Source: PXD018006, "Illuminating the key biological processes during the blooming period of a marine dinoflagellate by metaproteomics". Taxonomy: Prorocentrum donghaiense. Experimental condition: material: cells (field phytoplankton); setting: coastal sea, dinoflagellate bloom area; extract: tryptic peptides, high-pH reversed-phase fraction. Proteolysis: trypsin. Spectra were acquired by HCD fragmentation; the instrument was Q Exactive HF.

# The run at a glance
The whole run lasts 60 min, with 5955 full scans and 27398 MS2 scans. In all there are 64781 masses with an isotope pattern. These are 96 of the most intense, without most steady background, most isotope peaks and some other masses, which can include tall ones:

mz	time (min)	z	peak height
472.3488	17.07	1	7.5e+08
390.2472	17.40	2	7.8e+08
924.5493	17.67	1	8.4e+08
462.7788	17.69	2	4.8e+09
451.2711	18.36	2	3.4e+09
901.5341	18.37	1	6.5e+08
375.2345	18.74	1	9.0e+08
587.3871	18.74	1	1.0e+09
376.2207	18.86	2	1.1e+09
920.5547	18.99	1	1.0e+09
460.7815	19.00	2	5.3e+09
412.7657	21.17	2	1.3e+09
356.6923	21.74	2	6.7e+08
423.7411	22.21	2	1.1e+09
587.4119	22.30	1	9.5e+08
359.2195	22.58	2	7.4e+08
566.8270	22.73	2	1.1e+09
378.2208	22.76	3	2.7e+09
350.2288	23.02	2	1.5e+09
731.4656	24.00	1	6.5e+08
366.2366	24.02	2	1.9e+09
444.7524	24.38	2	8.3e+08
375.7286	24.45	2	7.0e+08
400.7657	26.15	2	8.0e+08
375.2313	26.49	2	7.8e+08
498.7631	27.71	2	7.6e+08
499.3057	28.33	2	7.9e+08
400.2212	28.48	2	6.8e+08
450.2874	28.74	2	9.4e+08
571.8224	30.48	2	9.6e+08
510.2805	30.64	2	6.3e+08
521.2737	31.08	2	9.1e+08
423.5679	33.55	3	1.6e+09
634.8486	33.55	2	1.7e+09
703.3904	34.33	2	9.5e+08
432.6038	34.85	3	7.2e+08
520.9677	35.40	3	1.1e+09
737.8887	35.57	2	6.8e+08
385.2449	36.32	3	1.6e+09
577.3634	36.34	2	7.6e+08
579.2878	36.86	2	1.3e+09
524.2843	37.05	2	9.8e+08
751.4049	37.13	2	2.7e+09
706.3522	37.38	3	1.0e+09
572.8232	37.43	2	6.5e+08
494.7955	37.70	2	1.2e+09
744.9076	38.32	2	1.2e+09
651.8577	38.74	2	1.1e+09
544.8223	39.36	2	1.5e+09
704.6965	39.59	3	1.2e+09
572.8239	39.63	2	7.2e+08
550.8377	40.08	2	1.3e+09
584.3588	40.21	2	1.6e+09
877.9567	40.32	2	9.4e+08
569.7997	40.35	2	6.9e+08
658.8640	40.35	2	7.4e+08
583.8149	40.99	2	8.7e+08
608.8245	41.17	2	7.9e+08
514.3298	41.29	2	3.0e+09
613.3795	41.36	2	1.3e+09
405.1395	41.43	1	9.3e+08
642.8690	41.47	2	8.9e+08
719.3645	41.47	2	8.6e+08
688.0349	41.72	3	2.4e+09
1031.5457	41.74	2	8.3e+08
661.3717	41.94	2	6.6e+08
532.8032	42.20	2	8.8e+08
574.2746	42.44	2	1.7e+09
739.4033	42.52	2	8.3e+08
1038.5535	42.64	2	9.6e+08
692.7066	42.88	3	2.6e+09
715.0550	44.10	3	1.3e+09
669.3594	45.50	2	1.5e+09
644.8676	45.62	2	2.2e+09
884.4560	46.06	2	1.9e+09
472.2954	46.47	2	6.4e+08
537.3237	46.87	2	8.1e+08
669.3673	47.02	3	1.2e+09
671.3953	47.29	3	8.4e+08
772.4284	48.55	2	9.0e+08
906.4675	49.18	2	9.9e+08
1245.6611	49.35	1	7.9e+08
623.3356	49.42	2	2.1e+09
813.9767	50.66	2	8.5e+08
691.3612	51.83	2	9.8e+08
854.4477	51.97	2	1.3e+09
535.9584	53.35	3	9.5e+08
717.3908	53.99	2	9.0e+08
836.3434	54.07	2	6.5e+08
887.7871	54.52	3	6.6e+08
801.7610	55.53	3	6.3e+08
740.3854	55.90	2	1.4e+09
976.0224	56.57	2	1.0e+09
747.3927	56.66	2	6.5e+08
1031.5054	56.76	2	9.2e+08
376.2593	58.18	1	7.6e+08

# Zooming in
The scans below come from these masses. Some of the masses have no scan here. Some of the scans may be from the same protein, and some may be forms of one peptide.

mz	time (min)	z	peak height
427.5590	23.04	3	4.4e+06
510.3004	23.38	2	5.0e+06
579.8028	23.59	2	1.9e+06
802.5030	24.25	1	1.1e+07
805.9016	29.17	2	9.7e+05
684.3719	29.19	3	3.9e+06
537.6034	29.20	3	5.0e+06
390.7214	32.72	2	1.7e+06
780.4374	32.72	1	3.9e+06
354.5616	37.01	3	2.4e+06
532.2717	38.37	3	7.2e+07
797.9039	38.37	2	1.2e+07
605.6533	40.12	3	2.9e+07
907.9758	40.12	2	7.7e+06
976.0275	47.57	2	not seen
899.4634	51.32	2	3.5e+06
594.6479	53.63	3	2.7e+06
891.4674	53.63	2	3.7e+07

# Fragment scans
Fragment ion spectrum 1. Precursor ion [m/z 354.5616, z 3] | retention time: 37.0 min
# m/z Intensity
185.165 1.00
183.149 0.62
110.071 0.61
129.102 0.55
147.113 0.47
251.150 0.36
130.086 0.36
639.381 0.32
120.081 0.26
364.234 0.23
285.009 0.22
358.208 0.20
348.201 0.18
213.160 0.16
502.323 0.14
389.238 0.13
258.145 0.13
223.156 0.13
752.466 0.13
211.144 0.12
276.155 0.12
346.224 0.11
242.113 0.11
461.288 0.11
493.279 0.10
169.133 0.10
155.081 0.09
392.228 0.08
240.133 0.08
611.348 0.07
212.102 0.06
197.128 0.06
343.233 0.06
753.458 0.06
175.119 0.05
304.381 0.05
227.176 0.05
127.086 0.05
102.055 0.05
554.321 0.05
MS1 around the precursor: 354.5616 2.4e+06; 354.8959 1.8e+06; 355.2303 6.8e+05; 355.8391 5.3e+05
Ions assigned: y1 +K at 147.113 | y2 +E at 276.155 | y3 +L at 389.238 | y4 +L at 502.323 | y5 +H at 639.381 | y6 +L at 752.466 | b2 +VL at 213.160 | y1-H2O at 129.102 | y1-NH3 at 130.086 | y2-H2O at 258.145 | a2 at 185.165 | int(LP-CO) at 183.149 | int(LP) at 211.144 | int(LH-CO) at 223.156 | int(LL) at 227.176 | int(LH) at 251.150 | int(PLH) at 348.201 | int(LHL) at 364.234 | int(LPLH) at 461.288 | int(HLLE) at 493.279 | imm. E at 102.055 | imm. H at 110.071
Putative peptide: VLPLHLLEK (0.99)

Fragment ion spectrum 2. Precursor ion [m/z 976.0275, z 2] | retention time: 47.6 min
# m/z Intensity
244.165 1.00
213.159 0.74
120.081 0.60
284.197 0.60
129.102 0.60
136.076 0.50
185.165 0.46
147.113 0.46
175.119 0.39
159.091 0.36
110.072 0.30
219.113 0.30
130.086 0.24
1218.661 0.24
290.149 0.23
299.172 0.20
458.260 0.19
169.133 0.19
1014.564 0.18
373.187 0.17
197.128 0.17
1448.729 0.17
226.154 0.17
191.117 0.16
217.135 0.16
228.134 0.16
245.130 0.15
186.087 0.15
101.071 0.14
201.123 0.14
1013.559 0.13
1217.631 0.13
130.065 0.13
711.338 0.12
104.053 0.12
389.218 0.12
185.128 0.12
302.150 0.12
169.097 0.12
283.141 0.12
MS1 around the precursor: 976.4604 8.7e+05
Ions assigned: y1 +K at 147.113 | y2 +P at 244.165 | y4 +DV at 458.260 | y10 at 1013.559 | b2 +VI at 213.159 | b3 +A at 284.197 | y1-H2O at 129.102 | y1-NH3 at 130.086 | y2-H2O at 226.154 | a2 at 185.165 | int(VP-CO) at 169.133 | int(IA) at 185.128 | int(AF-CO) at 191.117 | int(VP) at 197.128 | int(AF) at 219.113 | int(VQ) at 228.134 | int(AFA) at 290.149 | int(AVQ) at 299.172 | imm. Q at 101.071 | imm. F at 120.081 | y10 isotope at 1014.564
Putative peptide: VIAFATEGFSAVQAVDVPK at M+2 (0.90)

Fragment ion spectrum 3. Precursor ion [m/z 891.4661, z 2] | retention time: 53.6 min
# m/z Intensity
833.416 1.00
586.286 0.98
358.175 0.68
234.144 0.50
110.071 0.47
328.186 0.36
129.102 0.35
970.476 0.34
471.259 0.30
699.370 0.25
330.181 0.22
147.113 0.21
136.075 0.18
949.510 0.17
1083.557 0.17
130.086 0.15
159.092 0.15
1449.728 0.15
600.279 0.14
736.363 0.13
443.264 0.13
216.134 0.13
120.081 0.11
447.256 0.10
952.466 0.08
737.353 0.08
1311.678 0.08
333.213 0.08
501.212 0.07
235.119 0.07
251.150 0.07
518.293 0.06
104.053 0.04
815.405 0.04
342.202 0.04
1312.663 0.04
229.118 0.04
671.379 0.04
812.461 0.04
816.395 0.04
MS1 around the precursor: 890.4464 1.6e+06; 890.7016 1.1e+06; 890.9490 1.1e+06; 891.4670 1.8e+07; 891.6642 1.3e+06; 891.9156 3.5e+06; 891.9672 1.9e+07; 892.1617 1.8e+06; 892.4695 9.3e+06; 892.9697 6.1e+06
Ions assigned: y1 +K at 147.113 | y2 +S at 234.144 | y3 +V at 333.213 | y4 +N at 447.256 | y5 +A at 518.293 | y7 +SM at 736.363 | y8 +P at 833.416 | y9 +H at 970.476 | y10 +I at 1083.557 | y12 +DI at 1311.678 | b3 +[-17.0265]-QFV at 358.175 | b4 +L at 471.259 | b5 +D at 586.286 | b6 +I at 699.370 | b7 +I at 812.461 | b8 +H at 949.510 | b13 at 1449.728 | y1-H2O at 129.102 | y1-NH3 at 130.086 | y2-H2O at 216.134 | y8-H2O at 815.405 | y8-NH3 at 816.395 | y9-H2O at 952.466 | a3 at 330.181 | a4 at 443.264 | a6 at 671.379 | int(LD) at 229.118 | int(HP) at 235.119 | int(IH) at 251.150 | int(VLD) at 328.186 | int(LDI) at 342.202 | int(PSMAN) at 501.212 | int(PSMANV) at 600.279 | imm. M at 104.053 | imm. H at 110.071 | imm. F at 120.081
Putative peptide: [-17.0265]-QFVLDIIHPSMANVSK (0.99)

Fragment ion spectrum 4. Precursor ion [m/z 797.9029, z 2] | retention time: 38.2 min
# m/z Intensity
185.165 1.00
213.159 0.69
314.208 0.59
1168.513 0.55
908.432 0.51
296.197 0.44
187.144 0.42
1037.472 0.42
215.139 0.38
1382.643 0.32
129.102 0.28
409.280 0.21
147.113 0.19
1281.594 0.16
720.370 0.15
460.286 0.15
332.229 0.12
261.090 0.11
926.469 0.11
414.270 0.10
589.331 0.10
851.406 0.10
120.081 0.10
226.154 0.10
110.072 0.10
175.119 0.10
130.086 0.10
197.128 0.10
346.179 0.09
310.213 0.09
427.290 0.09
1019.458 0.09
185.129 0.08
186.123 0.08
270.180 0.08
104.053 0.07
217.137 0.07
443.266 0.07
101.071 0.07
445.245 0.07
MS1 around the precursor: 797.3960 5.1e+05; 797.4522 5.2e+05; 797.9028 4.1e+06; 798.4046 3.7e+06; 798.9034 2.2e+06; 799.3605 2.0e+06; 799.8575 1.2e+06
Ions assigned: y1 +K at 147.113 | y3 +GK at 332.229 | y4 +Q at 460.286 | y5 +E at 589.331 | y6 +M at 720.370 | y7 +M at 851.406 | y8 +G at 908.432 | y9 +E at 1037.472 | y10 +M at 1168.513 | y11 +L at 1281.594 | y12 +T at 1382.643 | b2 +VI at 213.159 | b3 +T at 314.208 | b4 +L at 427.290 | y1-H2O at 129.102 | y1-NH3 at 130.086 | y9-H2O at 1019.458 | b3-H2O at 296.197 | b4-H2O at 409.280 | a2 at 185.165 | int(GK) at 186.123 | int(IT-CO) at 187.144 | int(IT-H2O) at 197.128 | int(IT) at 215.139 | int(ME) at 261.090 | int(TLM) at 346.179 | imm. Q at 101.071 | imm. M at 104.053
Putative peptide: VITLMEGMMEQGKK (0.99)

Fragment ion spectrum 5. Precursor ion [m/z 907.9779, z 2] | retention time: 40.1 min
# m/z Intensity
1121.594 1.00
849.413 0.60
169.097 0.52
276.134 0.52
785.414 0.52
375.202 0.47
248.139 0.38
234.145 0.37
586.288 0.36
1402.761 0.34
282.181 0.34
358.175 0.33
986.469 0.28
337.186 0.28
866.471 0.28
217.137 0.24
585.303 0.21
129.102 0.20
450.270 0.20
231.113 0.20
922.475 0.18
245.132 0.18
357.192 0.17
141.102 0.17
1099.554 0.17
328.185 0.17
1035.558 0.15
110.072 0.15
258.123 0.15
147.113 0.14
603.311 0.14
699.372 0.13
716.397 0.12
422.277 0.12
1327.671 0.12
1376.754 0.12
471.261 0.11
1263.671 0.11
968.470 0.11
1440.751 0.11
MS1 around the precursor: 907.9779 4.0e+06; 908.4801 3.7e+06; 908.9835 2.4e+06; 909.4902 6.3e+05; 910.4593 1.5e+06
Ions assigned: y1 +K at 147.113 | y2 +S at 234.145 | y8 at 849.413 | y9 +H at 986.469 | y10 +I at 1099.554 | y12 +DI at 1327.671 | y13 +L at 1440.751 | b2 +QF at 276.134 | b3 +V at 375.202 | b5 +LD at 603.311 | b6 +I at 716.397 | y1-H2O at 129.102 | y8-CH4SO at 785.414 | y9-CH4SO at 922.475 | y10-CH4SO at 1035.558 | y12-CH4SO at 1263.671 | y13-CH4SO at 1376.754 | b2-H2O at 258.123 | b3-H2O at 357.192 | b3-NH3 at 358.175 | b4-NH3 at 471.261 | b5-H2O at 585.303 | b5-NH3 at 586.288 | b6-NH3 at 699.372 | a2 at 248.139 | int(VLD) at 328.185 | imm. H at 110.072
Putative peptide: QFVLDIIHPSM[+15.9949]ANVSK (0.99)

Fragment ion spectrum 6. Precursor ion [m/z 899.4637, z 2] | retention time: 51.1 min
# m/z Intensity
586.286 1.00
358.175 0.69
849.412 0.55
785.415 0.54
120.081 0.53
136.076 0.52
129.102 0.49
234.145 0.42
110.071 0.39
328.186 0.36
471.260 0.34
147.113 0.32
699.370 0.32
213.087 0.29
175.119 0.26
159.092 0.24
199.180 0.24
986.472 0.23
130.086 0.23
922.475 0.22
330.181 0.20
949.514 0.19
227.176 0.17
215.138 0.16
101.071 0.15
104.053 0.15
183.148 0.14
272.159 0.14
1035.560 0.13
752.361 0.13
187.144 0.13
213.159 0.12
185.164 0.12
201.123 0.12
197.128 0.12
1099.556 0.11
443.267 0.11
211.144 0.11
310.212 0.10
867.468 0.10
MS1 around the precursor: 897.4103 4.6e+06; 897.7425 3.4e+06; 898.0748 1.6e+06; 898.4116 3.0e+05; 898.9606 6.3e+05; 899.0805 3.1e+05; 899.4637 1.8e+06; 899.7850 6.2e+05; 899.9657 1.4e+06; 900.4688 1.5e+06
Against scan 3, the neutral mass is about 16.00 Da heavier. Shared peaks include scan 3's b3, b4, b5, b6, b8, y1 and y2. Moved by the same mass: scan 3's y7 to 752.361, y8 to 849.412, y9 to 986.472, y10 to 1099.556.
Ions assigned: y1 +K at 147.113 | y2 +S at 234.145 | y7 at 752.361 | y8 +P at 849.412 | y9 +H at 986.472 | y10 +I at 1099.556 | b3 +[-17.0265]-QFV at 358.175 | b4 +L at 471.260 | b5 +D at 586.286 | b6 +I at 699.370 | b8 +IH at 949.514 | y1-H2O at 129.102 | y1-NH3 at 130.086 | y8-CH4SO at 785.415 | y9-CH4SO at 922.475 | y10-CH4SO at 1035.560 | a3 at 330.181 | a4 at 443.267 | parent-CH4SO^2+ at 867.468 | int(VL-CO) at 185.164 | int(II-CO) at 199.180 | int(VL) at 213.159 | int(II) at 227.176 | int(VLD) at 328.186 | imm. Q at 101.071 | imm. M at 104.053 | imm. H at 110.071 | imm. F at 120.081
Putative peptide: [-17.0265]-QFVLDIIHPSM[+15.9949]ANVSK (0.99)

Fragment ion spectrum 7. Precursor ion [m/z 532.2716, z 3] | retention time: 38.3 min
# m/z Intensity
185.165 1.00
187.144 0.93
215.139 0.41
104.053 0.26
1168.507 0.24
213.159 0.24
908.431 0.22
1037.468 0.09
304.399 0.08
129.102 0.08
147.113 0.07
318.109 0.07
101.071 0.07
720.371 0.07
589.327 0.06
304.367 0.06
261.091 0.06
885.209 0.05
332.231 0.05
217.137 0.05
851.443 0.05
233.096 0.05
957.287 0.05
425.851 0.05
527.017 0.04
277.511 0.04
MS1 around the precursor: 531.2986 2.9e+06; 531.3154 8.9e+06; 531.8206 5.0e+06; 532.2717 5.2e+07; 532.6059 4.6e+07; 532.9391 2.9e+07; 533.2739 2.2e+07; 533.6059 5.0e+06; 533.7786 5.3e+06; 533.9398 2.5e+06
Same neutral mass as scan 4, in a different charge state and at about the same time. Recurring here: that scan's b2, y1, y3, y5, y6, y8, y9 and y10.
Ions assigned: y1 +K at 147.113 | y3 +GK at 332.231 | y5 +EQ at 589.327 | y6 +M at 720.371 | y8 +GM at 908.431 | y9 +E at 1037.468 | y10 +M at 1168.507 | b2 +VI at 213.159 | y1-H2O at 129.102 | a2 at 185.165 | int(IT-CO) at 187.144 | int(IT) at 215.139 | int(ME-CO) at 233.096 | int(ME) at 261.091 | int(MEG) at 318.109 | imm. Q at 101.071 | imm. M at 104.053
Putative peptide: VITLMEGMMEQGKK (0.99)

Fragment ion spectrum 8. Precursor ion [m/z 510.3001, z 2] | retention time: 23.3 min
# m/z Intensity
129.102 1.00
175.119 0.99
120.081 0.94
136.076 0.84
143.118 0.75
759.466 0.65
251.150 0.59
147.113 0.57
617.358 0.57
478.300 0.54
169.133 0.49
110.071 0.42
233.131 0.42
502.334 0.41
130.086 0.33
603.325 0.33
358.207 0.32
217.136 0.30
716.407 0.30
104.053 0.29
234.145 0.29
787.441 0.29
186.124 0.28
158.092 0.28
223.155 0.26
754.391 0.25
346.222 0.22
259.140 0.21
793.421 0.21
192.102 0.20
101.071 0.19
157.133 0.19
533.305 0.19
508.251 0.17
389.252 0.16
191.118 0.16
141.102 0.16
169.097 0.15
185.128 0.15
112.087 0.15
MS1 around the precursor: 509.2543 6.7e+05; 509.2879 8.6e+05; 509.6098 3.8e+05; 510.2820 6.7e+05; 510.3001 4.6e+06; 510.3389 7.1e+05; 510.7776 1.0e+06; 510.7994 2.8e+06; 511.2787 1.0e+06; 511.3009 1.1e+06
Ions assigned: y1 +R at 175.119 | y3 +IT at 389.252 | y4 +L at 502.334 | y5 +D at 617.358 | y6 +K[+14.0157] at 759.466 | y1-NH3 at 158.092 | y2-NH3 at 259.140 | a2 at 233.131 | parent-CH4SO^2+ at 478.300 | imm. M at 104.053 | imm. R-NH3 at 112.087
Putative peptide: M[+15.9949]IK[+14.0157]DLITR (0.90)

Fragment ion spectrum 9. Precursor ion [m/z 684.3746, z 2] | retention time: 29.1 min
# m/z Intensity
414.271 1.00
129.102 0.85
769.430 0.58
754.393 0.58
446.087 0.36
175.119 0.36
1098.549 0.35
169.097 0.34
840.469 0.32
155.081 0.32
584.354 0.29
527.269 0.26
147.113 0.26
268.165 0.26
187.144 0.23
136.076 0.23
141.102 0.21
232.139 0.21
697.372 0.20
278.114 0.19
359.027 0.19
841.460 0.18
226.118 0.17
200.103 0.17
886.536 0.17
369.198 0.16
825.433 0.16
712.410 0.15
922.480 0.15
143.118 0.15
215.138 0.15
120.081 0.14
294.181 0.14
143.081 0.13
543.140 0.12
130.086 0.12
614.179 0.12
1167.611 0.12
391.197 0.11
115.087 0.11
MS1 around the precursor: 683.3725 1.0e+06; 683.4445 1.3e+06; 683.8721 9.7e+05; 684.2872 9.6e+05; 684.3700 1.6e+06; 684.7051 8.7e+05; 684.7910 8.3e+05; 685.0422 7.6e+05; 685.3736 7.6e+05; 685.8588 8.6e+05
Ions assigned: y1 +K at 147.113 | y1-H2O at 129.102 | y1-NH3 at 130.086 | imm. Y at 136.076
Putative peptide: KAYDVLGINTGSK at M+2 (0.60)

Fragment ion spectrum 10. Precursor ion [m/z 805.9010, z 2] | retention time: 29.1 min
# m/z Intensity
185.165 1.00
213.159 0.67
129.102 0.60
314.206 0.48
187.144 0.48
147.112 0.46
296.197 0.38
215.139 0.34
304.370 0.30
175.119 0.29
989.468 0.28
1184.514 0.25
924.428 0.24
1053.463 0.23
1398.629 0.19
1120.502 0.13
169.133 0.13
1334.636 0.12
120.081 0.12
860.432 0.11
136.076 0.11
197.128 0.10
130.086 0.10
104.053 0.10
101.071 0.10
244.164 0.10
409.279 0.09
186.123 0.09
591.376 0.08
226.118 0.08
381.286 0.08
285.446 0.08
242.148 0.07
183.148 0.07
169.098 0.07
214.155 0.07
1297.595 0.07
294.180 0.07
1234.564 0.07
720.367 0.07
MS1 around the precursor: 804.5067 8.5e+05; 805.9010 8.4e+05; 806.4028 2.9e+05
Relative to scan 7, this peptide measures about 15.99 Da heavier. The peaks in common include scan 7's b2, y1 and y6. Moved by the same mass: scan 7's y8 to 924.428, y9 to 1053.463, y10 to 1184.514.
Ions assigned: y1 +K at 147.112 | y6 at 720.367 | y8 +GM[+15.9949] at 924.428 | y9 +E at 1053.463 | y10 +M at 1184.514 | y11 +L at 1297.595 | y12 +T at 1398.629 | b2 +VI at 213.159 | b3 +T at 314.206 | y1-H2O at 129.102 | y1-NH3 at 130.086 | y8-CH4SO at 860.432 | y9-CH4SO at 989.468 | y10-CH4SO at 1120.502 | y12-CH4SO at 1334.636 | b3-H2O at 296.197 | b4-H2O at 409.279 | a2 at 185.165 | int(GK) at 186.123 | int(IT-CO) at 187.144 | int(IT-H2O) at 197.128 | int(IT) at 215.139 | imm. Q at 101.071 | imm. M at 104.053
Putative peptide: VITLMEGM[+15.9949]MEQGKK (0.90); alternatively VITLMEGMM[+15.9949]EQGKK (0.05)
The fragments leave the site open.

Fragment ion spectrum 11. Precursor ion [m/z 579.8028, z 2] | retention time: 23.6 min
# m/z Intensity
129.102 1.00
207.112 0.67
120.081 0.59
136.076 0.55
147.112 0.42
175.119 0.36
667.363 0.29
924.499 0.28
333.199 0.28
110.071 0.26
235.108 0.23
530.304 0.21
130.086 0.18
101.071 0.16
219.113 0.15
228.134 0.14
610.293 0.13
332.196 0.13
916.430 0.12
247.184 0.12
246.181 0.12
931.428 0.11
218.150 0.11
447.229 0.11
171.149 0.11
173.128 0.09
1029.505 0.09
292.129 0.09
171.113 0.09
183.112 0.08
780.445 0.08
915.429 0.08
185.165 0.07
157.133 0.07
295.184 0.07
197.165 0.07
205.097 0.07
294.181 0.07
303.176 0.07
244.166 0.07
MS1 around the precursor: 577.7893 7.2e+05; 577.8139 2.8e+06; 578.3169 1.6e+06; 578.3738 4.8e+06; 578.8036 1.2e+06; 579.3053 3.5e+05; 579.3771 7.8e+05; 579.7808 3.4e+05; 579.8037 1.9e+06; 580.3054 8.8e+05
Ions assigned: y1 +R at 175.119 | y2 +Q at 303.176 | y4 +NL at 530.304 | y5 +H at 667.363 | y6 +L at 780.445 | y8 +GS at 924.499 | b2 +SF at 235.108 | b3 +G at 292.129 | a2 at 207.112 | imm. Q at 101.071 | imm. H at 110.071 | imm. F at 120.081
Putative peptide: SFGSLHNLQR (0.99)

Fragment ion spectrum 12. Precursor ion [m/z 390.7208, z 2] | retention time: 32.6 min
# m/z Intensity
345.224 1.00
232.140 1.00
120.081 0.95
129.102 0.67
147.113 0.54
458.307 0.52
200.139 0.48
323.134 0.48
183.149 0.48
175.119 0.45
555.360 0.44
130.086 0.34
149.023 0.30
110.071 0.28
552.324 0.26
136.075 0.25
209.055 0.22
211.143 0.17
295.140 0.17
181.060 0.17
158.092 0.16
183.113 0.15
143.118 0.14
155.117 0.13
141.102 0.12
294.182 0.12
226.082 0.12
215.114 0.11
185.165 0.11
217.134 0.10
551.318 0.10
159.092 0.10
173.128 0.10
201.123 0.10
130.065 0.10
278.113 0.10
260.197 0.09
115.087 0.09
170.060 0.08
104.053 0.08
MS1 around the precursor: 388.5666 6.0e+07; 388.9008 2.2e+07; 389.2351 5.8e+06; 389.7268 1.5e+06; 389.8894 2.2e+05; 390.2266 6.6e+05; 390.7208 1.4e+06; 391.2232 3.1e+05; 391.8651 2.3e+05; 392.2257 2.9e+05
Ions assigned: y1 +R at 175.119 | y2 +G at 232.140 | y3 +L at 345.224 | y4 +L at 458.307 | y5 +P at 555.360 | b2 +[-17.0265]-QN at 226.082 | b3 +P at 323.134 | y1-NH3 at 158.092 | y2-NH3 at 215.114 | b2-NH3 at 209.055 | a3 at 295.140 | int(PL-CO) at 183.149 | int(PL) at 211.143
Putative peptide: [-17.0265]-QNPLLGR (0.99)

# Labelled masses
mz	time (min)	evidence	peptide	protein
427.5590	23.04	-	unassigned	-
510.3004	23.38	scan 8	M[+15.9949]IK[+14.0157]DLITR	Uncharacterized protein (A0ABN9TTW1)
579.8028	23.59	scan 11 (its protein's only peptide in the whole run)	SFGSLHNLQR	Disease resistance R13L4/SHOC-2-like LRR domain-containing protein (A0ABN9P8M7) (rests on one peptide)
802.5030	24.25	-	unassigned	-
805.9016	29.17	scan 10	VITLMEGM[+15.9949]MEQGKK (site uncertain)	Uncharacterized protein (A0ABN9TTW1)
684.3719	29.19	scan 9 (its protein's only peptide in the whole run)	KAYDVLGINTGSK at M+2 (uncertain)	Uncharacterized protein (A0ABN9WW18), if the peptide is right (rests on one peptide)
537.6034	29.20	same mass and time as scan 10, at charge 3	VITLMEGM[+15.9949]MEQGKK (site uncertain)	Uncharacterized protein (A0ABN9TTW1)
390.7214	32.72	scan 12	[-17.0265]-QNPLLGR	40S ribosomal protein S24 (A0ABN9V2P3)
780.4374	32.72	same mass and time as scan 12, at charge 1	[-17.0265]-QNPLLGR	40S ribosomal protein S24 (A0ABN9V2P3)
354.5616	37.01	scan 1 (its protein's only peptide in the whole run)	VLPLHLLEK	ubiquitinyl hydrolase 1 (A0ABN9V3D9) (rests on one peptide)
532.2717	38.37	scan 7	VITLMEGMMEQGKK	Uncharacterized protein (A0ABN9TTW1)
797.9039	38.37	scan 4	VITLMEGMMEQGKK	Uncharacterized protein (A0ABN9TTW1)
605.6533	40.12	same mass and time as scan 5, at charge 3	QFVLDIIHPSM[+15.9949]ANVSK	40S ribosomal protein S24 (A0ABN9V2P3)
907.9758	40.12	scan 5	QFVLDIIHPSM[+15.9949]ANVSK	40S ribosomal protein S24 (A0ABN9V2P3)
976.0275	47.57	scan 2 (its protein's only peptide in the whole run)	VIAFATEGFSAVQAVDVPK at M+2	Thioredoxin domain-containing protein (A0ABN9VFY2) (rests on one peptide)
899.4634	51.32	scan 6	[-17.0265]-QFVLDIIHPSM[+15.9949]ANVSK	40S ribosomal protein S24 (A0ABN9V2P3)
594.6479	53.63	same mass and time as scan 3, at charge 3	[-17.0265]-QFVLDIIHPSMANVSK	40S ribosomal protein S24 (A0ABN9V2P3)
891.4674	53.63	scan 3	[-17.0265]-QFVLDIIHPSMANVSK	40S ribosomal protein S24 (A0ABN9V2P3)

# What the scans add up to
- Scans 3, 5, 6 and 12: 2 peptides of 40S ribosomal protein S24 (PCOR1329_LOCUS54026, A0ABN9V2P3, Prorocentrum cordatum). These scans cover residues 13-19 and 21-36 of its 1340 residues.
- Scans 4, 7, 8 and 10: 2 peptides of Uncharacterized protein (PCOR1329_LOCUS41993, A0ABN9TTW1, Prorocentrum cordatum). These scans cover residues 46-59 and 422-429 of its 692 residues.